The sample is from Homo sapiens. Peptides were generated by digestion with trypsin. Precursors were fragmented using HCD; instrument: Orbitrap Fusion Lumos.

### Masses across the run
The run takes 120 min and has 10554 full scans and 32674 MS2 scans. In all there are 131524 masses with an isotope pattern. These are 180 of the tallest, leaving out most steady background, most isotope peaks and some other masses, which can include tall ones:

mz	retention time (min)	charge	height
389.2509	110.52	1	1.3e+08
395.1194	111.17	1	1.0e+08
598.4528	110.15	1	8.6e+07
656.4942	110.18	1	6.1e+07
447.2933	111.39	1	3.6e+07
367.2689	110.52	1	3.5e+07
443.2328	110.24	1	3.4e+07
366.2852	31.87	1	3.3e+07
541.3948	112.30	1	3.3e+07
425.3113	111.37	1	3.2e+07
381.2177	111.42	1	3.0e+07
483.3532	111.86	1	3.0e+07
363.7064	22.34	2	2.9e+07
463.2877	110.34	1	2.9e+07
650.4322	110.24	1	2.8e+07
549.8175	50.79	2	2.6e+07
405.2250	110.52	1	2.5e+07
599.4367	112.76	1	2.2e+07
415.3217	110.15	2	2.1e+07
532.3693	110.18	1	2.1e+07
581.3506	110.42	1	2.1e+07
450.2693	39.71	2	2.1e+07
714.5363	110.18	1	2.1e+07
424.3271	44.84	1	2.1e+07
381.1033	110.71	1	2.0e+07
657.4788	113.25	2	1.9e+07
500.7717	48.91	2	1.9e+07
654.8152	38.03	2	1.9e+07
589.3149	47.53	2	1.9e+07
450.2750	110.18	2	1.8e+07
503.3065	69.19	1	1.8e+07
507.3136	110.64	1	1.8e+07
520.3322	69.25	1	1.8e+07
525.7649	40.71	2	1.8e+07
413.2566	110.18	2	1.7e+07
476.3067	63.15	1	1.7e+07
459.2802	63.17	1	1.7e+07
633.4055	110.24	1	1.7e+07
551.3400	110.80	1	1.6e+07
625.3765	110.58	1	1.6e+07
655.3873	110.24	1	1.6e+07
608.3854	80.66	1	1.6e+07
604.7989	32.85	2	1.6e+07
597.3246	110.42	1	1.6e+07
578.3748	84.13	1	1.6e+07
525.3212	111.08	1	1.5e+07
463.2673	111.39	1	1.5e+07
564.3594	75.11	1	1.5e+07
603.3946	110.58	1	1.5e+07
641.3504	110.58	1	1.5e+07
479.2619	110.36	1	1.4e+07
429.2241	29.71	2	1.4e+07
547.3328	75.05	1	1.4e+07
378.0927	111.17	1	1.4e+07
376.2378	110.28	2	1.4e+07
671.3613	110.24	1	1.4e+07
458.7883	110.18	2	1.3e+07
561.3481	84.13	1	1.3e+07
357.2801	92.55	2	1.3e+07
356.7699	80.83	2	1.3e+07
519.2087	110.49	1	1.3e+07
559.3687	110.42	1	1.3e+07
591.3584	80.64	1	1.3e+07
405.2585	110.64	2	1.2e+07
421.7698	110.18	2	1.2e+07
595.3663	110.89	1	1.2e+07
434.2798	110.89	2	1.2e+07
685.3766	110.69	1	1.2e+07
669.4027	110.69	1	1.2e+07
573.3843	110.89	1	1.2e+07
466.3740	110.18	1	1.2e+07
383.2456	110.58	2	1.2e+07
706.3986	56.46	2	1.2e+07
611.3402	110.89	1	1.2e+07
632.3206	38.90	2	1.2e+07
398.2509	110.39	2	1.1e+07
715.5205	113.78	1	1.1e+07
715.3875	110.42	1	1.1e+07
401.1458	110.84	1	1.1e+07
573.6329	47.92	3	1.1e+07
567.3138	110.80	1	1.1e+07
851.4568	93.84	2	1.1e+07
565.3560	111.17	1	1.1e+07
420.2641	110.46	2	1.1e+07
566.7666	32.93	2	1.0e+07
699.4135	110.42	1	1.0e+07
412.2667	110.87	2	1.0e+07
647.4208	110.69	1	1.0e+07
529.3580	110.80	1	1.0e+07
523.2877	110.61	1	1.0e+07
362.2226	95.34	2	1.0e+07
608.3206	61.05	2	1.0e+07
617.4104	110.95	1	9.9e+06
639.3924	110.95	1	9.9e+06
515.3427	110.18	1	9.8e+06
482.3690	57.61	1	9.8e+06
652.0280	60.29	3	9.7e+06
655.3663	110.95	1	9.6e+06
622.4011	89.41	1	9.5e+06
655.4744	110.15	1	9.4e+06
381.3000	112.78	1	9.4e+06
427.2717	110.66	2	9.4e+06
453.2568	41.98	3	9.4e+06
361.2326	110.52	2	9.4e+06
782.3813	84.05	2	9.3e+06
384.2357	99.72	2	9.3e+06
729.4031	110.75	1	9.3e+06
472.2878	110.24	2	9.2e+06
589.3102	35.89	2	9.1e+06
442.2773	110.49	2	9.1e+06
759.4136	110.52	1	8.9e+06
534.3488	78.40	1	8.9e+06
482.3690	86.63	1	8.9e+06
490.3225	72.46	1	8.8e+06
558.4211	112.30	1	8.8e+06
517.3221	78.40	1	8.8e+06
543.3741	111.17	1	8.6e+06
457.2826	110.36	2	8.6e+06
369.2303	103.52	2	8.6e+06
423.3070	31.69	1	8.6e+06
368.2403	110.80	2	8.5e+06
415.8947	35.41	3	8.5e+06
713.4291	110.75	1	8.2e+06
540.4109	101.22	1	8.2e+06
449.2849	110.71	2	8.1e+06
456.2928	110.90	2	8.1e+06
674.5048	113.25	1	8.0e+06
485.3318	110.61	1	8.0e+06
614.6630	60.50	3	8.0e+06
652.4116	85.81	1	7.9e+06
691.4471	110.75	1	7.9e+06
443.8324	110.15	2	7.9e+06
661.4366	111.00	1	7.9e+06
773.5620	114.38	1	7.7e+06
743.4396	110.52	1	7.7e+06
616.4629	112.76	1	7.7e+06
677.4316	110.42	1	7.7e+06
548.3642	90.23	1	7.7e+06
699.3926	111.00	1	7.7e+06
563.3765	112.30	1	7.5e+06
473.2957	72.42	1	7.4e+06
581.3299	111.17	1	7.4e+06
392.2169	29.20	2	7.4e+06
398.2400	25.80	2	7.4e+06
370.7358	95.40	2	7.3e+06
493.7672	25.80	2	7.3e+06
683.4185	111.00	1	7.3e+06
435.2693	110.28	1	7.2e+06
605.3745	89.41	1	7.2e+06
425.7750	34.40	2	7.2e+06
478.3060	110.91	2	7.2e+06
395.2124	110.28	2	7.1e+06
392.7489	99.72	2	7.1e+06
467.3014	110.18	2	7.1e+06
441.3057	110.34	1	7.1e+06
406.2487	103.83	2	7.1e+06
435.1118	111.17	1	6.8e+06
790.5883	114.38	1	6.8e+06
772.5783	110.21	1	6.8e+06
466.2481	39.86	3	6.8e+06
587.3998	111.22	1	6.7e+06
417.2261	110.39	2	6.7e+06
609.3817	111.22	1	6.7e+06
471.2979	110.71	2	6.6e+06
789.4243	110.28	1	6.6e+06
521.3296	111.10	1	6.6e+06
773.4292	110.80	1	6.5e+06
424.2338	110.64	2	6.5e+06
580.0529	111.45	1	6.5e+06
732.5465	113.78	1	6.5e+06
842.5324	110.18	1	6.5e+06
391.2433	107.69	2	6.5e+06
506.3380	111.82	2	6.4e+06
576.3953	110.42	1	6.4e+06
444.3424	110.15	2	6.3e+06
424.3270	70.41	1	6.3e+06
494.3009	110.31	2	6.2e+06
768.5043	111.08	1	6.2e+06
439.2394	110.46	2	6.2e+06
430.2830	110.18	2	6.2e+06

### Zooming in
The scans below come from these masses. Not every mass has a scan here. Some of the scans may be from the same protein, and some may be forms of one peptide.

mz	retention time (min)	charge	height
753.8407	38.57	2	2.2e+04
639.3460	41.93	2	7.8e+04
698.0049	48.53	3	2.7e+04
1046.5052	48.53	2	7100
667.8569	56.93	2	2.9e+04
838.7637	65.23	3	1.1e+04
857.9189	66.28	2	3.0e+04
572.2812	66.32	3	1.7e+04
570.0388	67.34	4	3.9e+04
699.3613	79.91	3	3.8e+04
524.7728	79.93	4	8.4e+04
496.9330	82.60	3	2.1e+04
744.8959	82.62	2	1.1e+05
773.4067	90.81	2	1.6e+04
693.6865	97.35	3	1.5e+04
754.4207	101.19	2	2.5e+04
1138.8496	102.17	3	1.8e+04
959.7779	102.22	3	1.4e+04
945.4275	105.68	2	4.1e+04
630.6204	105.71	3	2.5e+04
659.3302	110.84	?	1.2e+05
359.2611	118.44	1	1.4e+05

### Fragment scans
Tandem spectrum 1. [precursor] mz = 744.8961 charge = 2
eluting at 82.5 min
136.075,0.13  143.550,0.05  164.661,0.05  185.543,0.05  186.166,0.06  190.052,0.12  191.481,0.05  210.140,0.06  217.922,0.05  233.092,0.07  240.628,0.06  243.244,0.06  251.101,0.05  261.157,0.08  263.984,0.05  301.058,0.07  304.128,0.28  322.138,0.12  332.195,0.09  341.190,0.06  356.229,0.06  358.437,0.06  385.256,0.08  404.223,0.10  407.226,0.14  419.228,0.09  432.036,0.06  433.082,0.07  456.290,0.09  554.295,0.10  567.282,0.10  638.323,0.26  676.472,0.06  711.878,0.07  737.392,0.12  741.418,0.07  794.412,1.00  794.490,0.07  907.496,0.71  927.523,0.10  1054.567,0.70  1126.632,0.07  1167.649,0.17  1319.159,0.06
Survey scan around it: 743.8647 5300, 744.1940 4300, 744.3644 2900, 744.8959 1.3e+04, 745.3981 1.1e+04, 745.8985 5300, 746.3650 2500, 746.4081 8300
Proposed sequence: YSALFLGVAYGATR
Certainty: high, 99%
What each peak is: 136.08 -> imm(Y), 233.09 -> b2-H2O, 251.10 -> b2, 261.16 -> int(LF), 304.13 -> b3-H2O, 322.14 -> b3, 332.20 -> int(ALF), 404.22 -> y4, 419.23 -> int(SALF), 567.28 -> y5, 638.32 -> y6, 737.39 -> y7, 794.41 -> y8, 907.50 -> y9, 1054.57 -> y10, 1167.65 -> y11

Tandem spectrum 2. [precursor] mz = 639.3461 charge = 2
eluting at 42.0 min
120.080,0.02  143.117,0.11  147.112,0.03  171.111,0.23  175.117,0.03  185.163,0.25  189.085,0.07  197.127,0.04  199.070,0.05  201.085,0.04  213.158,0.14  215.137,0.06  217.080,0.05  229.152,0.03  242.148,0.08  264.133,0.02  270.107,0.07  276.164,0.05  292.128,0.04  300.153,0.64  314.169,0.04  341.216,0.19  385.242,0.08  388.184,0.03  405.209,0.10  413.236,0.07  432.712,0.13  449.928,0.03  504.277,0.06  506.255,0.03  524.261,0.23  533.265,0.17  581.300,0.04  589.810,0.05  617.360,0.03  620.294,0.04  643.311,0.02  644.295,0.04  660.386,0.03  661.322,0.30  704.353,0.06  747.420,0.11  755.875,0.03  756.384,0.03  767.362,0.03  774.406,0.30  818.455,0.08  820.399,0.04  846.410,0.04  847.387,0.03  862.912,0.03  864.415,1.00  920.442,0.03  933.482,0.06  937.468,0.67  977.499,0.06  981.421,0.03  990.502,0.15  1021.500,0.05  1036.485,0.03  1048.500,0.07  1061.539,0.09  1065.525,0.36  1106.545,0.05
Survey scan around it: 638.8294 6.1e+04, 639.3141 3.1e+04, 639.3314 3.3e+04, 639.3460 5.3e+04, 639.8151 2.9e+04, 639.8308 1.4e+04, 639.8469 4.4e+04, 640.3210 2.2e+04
Proposed sequence: VLQYLQQETR
Certainty: high, 99%
What each peak is: 175.12 -> y1, 185.16 -> a2, 213.16 -> b2, 242.15 -> int(LQ), 264.13 -> int(QY-CO), 276.16 -> y2, 292.13 -> int(QY), 341.22 -> b3, 388.18 -> y3-NH3, 405.21 -> y3, 504.28 -> b4, 524.26 -> y8-H2O++, 533.27 -> y4, 581.30 -> y9-NH3++, 589.81 -> y9++, 617.36 -> b5, 643.31 -> y5-H2O, 644.30 -> y5-NH3, 661.32 -> y5, 774.41 -> y6, 920.44 -> y7-NH3, 937.47 -> y7, 1048.50 -> y8-NH3, 1065.53 -> y8
Likely co-fragmented peptide: DTAGDASESALLK [z=2] - 147.11 -> y1, 217.08 -> b2, 660.39 -> y6, 747.42 -> y7, 818.46 -> y8, 933.48 -> y9, 990.50 -> y10, 1061.54 -> y11

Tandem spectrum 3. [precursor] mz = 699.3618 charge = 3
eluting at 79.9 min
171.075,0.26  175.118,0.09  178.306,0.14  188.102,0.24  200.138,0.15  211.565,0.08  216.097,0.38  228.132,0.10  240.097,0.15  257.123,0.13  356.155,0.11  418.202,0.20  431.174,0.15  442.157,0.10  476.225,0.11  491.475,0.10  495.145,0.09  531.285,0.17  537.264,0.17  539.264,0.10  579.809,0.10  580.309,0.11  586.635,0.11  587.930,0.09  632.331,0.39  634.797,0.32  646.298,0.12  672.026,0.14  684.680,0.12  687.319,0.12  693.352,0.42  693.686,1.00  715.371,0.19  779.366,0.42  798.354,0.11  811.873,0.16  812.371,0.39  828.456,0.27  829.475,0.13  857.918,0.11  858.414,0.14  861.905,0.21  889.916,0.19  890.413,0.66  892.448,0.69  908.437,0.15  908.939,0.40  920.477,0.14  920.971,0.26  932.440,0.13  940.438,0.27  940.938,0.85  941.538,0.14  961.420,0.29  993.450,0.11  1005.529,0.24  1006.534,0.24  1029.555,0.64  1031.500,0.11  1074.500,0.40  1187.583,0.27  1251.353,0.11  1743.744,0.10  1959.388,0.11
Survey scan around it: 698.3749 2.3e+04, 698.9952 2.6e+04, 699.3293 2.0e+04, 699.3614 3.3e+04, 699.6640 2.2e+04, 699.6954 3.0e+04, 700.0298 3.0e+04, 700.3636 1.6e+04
Proposed sequence: QQSDLDKYIILM(+15.99)TLQDR
Certainty: high, 99%
What each peak is: 175.12 -> y1, 240.10 -> b2-NH3, 257.12 -> b2, 418.20 -> y3, 431.17 -> int(SDLD), 442.16 -> b4-NH3, 531.29 -> y4, 537.26 -> b9-H2O++, 632.33 -> y5, 693.35 -> parent-H2O+++, 693.69 -> parent-NH3+++, 715.37 -> y6-CH4SO, 779.37 -> y6, 798.35 -> b7-NH3, 828.46 -> y7-CH4SO, 892.45 -> y7, 920.48 -> y15++, 920.97 -> y15++ M+1, 941.54 -> y8-CH4SO, 961.42 -> b8-NH3, 1005.53 -> y8, 1006.53 -> y8 M+1, 1074.50 -> b9-NH3, 1187.58 -> b10-NH3

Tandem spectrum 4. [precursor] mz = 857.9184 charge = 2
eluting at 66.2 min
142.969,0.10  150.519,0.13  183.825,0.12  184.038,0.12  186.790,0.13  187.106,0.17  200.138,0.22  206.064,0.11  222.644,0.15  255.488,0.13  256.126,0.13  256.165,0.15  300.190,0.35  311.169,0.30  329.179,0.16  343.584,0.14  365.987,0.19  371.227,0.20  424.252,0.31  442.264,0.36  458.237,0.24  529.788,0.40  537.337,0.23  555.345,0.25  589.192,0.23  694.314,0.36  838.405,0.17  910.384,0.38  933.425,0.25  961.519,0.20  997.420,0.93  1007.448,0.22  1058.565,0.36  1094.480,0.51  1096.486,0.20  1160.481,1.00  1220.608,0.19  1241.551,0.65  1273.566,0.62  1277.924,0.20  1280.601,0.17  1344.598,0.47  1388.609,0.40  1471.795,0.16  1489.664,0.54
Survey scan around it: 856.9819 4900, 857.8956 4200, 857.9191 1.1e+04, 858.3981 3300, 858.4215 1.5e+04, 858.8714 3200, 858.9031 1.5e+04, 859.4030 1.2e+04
Proposed sequence: SVLAALYSSEGSVM(+15.99)ER
Certainty: high, 99%
What each peak is: 187.11 -> b2, 256.17 -> int(LAA), 300.19 -> b3, 371.23 -> b4, 424.25 -> b5-H2O, 442.26 -> b5, 537.34 -> b6-H2O, 555.35 -> b6, 694.31 -> y6, 910.38 -> y8, 933.43 -> y9-CH4SO, 997.42 -> y9, 1096.49 -> y10-CH4SO, 1160.48 -> y10, 1273.57 -> y11, 1280.60 -> y12-CH4SO, 1344.60 -> y12
Likely co-fragmented peptide: NITFFSTNC(+57.02)VEGTAR [z=2] - 329.18 -> b3, 1007.45 -> y9, 1094.48 -> y10, 1241.55 -> y11, 1388.61 -> y12, 1489.66 -> y13

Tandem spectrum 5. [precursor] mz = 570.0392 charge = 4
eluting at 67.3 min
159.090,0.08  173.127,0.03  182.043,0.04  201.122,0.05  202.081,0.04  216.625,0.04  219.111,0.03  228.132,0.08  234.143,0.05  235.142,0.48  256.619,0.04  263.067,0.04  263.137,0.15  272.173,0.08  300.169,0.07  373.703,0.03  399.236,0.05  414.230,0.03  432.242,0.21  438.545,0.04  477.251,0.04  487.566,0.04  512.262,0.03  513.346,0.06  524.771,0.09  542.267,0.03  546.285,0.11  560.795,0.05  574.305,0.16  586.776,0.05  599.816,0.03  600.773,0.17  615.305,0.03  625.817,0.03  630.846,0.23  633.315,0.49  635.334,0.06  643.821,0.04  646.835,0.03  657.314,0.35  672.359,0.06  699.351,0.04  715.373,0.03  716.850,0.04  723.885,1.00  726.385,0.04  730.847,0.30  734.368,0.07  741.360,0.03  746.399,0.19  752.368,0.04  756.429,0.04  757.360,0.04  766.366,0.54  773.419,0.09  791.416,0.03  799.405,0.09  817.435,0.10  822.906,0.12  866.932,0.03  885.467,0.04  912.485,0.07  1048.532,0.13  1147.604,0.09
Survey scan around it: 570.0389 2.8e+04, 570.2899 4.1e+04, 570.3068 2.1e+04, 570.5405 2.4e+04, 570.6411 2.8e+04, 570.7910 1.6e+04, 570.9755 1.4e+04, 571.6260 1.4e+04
Proposed sequence: DM(+15.99)ASFHERPIIFALSNPTSK
Certainty: fairly high, 90%
What each peak is: 173.13 -> int(LS-CO), 201.12 -> int(LS), 202.08 -> int(SN), 216.63 -> y4++, 219.11 -> int(FA), 234.14 -> y2, 263.07 -> b2, 373.70 -> y7++, 414.23 -> y4-H2O, 432.24 -> y4, 438.55 -> b11+++, 487.57 -> b12+++, 546.29 -> y5, 600.77 -> b10++, 615.31 -> y6-H2O, 633.32 -> y6, 657.31 -> b11++, 672.36 -> y18+++, 730.85 -> b12++, 746.40 -> y7, 757.36 -> b13-H2O++, 766.37 -> b13++, 817.44 -> y8, 822.91 -> b14++
Likely co-fragmented peptide: YVWLVYEQDRPLK [z=3] - 263.14 -> b2, 513.35 -> y4, 756.43 -> y6, 885.47 -> y7, 1048.53 -> y8, 1147.60 -> y9

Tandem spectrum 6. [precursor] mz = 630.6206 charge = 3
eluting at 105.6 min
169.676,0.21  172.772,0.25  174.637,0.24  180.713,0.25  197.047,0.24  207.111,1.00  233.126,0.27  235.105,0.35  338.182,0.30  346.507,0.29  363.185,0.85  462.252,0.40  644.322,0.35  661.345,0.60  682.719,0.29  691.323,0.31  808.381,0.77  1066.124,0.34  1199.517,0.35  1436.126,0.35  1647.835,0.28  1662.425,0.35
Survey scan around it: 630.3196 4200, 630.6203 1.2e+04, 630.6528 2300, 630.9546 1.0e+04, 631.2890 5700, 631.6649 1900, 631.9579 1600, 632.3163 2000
Proposed sequence: AYDDLLDEFM(+15.99)QAVTDK
Certainty: fairly high, 90%
What each peak is: 207.11 -> a2, 235.11 -> b2, 363.19 -> y3, 462.25 -> y4, 644.32 -> y6-NH3, 661.35 -> y6, 691.32 -> b6, 808.38 -> y7, 1199.52 -> y10

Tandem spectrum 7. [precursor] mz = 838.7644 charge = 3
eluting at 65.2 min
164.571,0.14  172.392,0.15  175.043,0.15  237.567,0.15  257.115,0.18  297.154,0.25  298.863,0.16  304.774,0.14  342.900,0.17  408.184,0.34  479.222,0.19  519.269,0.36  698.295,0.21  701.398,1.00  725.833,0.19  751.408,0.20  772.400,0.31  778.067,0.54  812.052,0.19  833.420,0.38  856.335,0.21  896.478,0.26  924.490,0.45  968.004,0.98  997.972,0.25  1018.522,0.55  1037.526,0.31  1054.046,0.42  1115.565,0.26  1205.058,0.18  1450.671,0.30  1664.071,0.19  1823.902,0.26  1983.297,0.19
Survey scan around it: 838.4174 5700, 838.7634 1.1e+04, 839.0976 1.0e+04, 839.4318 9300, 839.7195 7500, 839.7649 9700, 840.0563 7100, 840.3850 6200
Proposed sequence: (-17.03)-QAPQATSGLM(+15.99)EPPGPSTPIVQRPR
Certainty: low, 60%
What each peak is: 297.15 -> int(APQ), 408.18 -> b4, 479.22 -> b5, 701.40 -> y13++, 778.07 -> y22+++, 924.49 -> y17++, 968.00 -> y18++, 1018.52 -> y19++, 1054.05 -> y20++

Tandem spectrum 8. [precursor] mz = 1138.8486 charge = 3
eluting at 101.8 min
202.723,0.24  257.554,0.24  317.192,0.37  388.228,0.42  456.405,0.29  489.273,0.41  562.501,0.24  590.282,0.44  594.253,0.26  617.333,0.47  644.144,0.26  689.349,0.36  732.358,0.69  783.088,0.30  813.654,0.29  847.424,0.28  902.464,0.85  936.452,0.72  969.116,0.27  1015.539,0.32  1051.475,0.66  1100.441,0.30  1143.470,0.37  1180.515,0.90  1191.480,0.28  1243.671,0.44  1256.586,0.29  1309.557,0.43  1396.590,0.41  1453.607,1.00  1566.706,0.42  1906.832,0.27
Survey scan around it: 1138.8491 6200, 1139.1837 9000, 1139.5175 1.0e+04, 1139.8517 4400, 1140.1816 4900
Proposed sequence: VTEM(+15.99)LVNVLNIC(+57.02)SDDELGSEEDGFDGATAAAR
Certainty: high, 99%
What each peak is: 317.19 -> y3, 388.23 -> y4, 489.27 -> y5, 590.28 -> b5, 617.33 -> y7, 689.35 -> b6, 732.36 -> y8, 902.46 -> b8, 936.45 -> y10, 1015.54 -> b9, 1051.48 -> y11, 1143.47 -> y22++, 1180.52 -> y12, 1191.48 -> y23-H2O++, 1309.56 -> y13, 1396.59 -> y14, 1453.61 -> y15, 1566.71 -> y16

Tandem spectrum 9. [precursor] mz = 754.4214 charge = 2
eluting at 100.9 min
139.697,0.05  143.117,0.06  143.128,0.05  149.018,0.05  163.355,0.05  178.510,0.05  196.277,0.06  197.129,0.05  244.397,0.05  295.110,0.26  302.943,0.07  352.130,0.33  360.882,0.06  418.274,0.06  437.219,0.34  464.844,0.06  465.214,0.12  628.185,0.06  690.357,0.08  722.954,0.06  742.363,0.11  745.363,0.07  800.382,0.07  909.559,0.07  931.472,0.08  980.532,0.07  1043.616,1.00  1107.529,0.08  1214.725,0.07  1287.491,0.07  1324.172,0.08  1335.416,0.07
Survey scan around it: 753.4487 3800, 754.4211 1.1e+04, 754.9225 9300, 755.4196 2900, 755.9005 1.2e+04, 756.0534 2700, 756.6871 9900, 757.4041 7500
Proposed sequence: M(+15.99)FGIPVVVAVNAFK
Certainty: low, 60%
What each peak is: 197.13 -> int(PV), 295.11 -> b2, 352.13 -> b3, 437.22 -> a4, 465.21 -> b4, 1043.62 -> y10

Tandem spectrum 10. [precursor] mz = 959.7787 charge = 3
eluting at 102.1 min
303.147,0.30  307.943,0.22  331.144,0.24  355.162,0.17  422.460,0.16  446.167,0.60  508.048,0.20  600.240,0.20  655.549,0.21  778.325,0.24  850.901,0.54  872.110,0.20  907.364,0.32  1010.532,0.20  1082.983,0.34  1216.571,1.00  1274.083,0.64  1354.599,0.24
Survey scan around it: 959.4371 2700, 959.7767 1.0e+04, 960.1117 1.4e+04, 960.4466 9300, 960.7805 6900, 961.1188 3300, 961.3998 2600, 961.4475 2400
Proposed sequence: (+57.02)-IC(+57.02)DPGLTSFEPEALGNLVEGM(+15.99)DFHR
Certainty: very low, 35%
What each peak is: 303.15 -> a2, 331.14 -> b2, 446.17 -> b3, 600.24 -> b5, 778.33 -> y6, 850.90 -> y15++, 907.36 -> y7, 1216.57 -> y22++, 1274.08 -> y23++

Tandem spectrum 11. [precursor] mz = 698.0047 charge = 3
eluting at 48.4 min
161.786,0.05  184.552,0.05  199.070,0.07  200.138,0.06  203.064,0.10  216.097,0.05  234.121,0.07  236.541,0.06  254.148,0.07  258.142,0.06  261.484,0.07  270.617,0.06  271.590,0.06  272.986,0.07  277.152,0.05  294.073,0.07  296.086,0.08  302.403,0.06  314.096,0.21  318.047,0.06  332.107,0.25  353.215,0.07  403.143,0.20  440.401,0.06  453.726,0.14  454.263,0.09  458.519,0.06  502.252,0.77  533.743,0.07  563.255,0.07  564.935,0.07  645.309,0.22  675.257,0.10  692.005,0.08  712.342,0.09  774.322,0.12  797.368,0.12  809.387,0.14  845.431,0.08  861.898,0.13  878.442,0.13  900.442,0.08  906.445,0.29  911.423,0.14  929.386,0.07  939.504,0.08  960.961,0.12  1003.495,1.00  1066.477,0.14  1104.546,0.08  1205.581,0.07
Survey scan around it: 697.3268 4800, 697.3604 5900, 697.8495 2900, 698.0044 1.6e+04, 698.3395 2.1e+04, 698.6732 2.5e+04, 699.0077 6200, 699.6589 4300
Proposed sequence: (+42.01)-SSDASQGVITTPPPPSM(+15.99)PHK
Certainty: high, 99%
What each peak is: 199.07 -> b2-H2O, 203.06 -> int(SD), 216.10 -> int(SQ), 314.10 -> b3-H2O, 332.11 -> b3, 403.14 -> b4, 453.73 -> y8++, 502.25 -> y9++, 675.26 -> b7, 692.01 -> parent-H2O+++, 712.34 -> y6, 774.32 -> b8, 809.39 -> y7, 845.43 -> y16++, 906.45 -> y8, 939.50 -> y9-CH4SO, 1003.50 -> y9, 1104.55 -> y10, 1205.58 -> y11

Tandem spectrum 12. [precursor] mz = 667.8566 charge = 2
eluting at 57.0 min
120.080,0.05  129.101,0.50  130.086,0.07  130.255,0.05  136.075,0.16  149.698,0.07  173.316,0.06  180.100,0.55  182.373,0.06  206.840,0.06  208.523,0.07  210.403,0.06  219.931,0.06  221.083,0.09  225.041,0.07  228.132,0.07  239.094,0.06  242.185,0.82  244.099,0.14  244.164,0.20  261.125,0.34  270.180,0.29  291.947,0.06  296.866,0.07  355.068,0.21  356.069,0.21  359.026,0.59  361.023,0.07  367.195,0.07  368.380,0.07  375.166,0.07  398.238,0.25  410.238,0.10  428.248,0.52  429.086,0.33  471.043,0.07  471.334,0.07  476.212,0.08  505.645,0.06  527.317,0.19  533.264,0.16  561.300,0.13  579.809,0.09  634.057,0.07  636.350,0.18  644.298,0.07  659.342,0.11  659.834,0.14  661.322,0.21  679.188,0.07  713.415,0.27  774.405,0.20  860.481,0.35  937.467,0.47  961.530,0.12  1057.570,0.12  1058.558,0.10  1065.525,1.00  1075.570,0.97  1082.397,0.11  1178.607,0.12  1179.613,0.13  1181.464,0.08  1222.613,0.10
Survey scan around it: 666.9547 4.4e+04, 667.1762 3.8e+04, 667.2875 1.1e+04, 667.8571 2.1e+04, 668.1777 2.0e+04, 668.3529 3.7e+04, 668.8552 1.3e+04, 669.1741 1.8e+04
Relative to scan 2, the neutral mass is about 57.02 Da heavier. Shared peaks include that scan's y4, y5, y6, y7 and y8. Moved by the same mass: scan 2's b2 to 270.18, b3 to 398.24, b4 to 561.30.
Proposed sequence: (+57.02)-VLQYLQQETR
Certainty: fairly high, 85%
What each peak is: 129.10 -> a1, 136.08 -> imm(Y), 242.19 -> a2, 270.18 -> b2, 398.24 -> b3, 533.26 -> y4, 561.30 -> b4, 644.30 -> y5-NH3, 659.34 -> parent-NH3++, 661.32 -> y5, 774.41 -> y6, 937.47 -> y7, 1065.53 -> y8, 1178.61 -> y9, 1179.61 -> y9 M+1

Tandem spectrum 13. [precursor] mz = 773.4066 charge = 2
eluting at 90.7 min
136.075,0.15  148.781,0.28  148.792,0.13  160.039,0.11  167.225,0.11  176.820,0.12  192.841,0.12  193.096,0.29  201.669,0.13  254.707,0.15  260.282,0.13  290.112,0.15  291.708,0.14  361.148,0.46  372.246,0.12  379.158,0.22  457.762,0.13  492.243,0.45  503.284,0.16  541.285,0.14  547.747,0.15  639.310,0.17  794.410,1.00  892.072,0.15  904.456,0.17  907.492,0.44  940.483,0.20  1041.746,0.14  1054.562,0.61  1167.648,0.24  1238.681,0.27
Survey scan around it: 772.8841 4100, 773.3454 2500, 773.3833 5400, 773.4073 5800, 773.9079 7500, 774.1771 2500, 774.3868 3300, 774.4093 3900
Proposed sequence: (+57.02)-YSALFLGVAYGATR
Certainty: low, 40%
What each peak is: 136.08 -> imm(Y), 193.10 -> a1, 290.11 -> b2-H2O, 361.15 -> b3-H2O, 379.16 -> b3, 492.24 -> b4, 639.31 -> b5, 794.41 -> y8, 907.49 -> y9, 1054.56 -> y10, 1167.65 -> y11, 1238.68 -> y12

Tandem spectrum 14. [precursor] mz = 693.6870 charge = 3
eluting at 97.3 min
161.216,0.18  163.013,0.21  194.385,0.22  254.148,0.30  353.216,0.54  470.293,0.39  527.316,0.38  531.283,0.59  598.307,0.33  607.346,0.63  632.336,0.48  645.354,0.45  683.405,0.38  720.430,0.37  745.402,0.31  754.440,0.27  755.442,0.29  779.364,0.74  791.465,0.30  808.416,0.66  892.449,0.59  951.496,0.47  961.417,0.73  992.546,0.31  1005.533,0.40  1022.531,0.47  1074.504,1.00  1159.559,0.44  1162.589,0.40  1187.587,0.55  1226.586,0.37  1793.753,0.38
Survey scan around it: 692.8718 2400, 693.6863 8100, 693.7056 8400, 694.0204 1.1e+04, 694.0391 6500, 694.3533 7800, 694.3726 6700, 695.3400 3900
Compared with scan 3, the neutral mass is about 17.02 Da lighter. The peaks in common include that scan's y4, y5, y6, y7 and y8.
Proposed sequence: (-17.03)-QQSDLDKYIILM(+15.99)TLQDR
Certainty: fairly high, 90%
What each peak is: 531.28 -> y4, 632.34 -> y5, 779.36 -> y6, 892.45 -> y7, 961.42 -> b8, 1005.53 -> y8, 1074.50 -> b9, 1187.59 -> b10

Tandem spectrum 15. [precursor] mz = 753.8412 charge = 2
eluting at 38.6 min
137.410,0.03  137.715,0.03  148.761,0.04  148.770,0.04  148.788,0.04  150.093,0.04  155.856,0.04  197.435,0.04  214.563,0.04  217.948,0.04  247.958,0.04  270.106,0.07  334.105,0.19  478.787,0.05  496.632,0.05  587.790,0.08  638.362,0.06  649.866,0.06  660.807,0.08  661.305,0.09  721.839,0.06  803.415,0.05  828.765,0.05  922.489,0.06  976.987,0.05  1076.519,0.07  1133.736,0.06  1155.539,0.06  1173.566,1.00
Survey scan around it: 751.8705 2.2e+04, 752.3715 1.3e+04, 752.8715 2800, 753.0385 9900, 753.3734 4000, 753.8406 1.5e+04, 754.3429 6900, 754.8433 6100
Proposed sequence: DAM(+15.99)PSDAN(+0.98)LNSINK
Certainty: very low, 30%
Other possibilities: DAM(+15.99)PSDANLNSIN(+0.98)K (very low, 25%); DAM(+15.99)PSDANLN(+0.98)SINK (very low, 25%)
Too few site-determining ions to place the modification firmly.
What each peak is under the best match: 270.11 -> b3-CH4SO, 334.11 -> b3, 660.81 -> y12++, 661.31 -> y12++ M+1, 721.84 -> parent-CH4SO++, 803.42 -> y7, 1076.52 -> y10, 1155.54 -> y11-H2O, 1173.57 -> y11

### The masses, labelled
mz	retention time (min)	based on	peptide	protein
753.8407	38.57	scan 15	DAM(+15.99)PSDAN(+0.98)LNSINK (only a guess)	PPP3CA, if the peptide is right
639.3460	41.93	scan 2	VLQYLQQETR	PDE2A
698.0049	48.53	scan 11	(+42.01)-SSDASQGVITTPPPPSM(+15.99)PHK	ADD3
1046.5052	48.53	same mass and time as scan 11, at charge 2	(+42.01)-SSDASQGVITTPPPPSM(+15.99)PHK	ADD3
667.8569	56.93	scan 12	(+57.02)-VLQYLQQETR	PDE2A
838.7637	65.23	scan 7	(-17.03)-QAPQATSGLM(+15.99)EPPGPSTPIVQRPR (uncertain)	SYN3, if the peptide is right
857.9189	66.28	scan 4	SVLAALYSSEGSVM(+15.99)ER	PDE2A
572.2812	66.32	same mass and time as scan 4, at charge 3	SVLAALYSSEGSVM(+15.99)ER	PDE2A
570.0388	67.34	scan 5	DM(+15.99)ASFHERPIIFALSNPTSK	ME3
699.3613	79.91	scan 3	QQSDLDKYIILM(+15.99)TLQDR	ME3
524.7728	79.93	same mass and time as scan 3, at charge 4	QQSDLDKYIILM(+15.99)TLQDR	ME3
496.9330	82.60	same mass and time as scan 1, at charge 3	YSALFLGVAYGATR	ATP5ME
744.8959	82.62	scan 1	YSALFLGVAYGATR	ATP5ME
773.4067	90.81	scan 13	(+57.02)-YSALFLGVAYGATR (only a guess)	ATP5ME, if the peptide is right
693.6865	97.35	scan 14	(-17.03)-QQSDLDKYIILM(+15.99)TLQDR	ME3
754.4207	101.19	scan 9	M(+15.99)FGIPVVVAVNAFK (uncertain)	MTHFD1, if the peptide is right
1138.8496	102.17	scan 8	VTEM(+15.99)LVNVLNIC(+57.02)SDDELGSEEDGFDGATAAAR	PPP3CA
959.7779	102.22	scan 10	(+57.02)-IC(+57.02)DPGLTSFEPEALGNLVEGM(+15.99)DFHR (only a guess)	CAMK2B, if the peptide is right
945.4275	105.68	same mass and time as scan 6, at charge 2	AYDDLLDEFM(+15.99)QAVTDK	ME3
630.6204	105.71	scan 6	AYDDLLDEFM(+15.99)QAVTDK	ME3
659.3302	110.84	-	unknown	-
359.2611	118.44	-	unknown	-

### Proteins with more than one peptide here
- Scans 2, 4 and 12: 2 peptides of cGMP-dependent 3',5'-cyclic phosphodiesterase (PDE2A, O00408). These scans cover residues 249-258 and 713-728 of its 941 residues.
- Scans 3, 5, 6 and 14: 3 peptides of NADP-dependent malic enzyme, mitochondrial (ME3, Q16798). These scans cover residues 100-116, 255-270 and 428-447 of its 604 residues.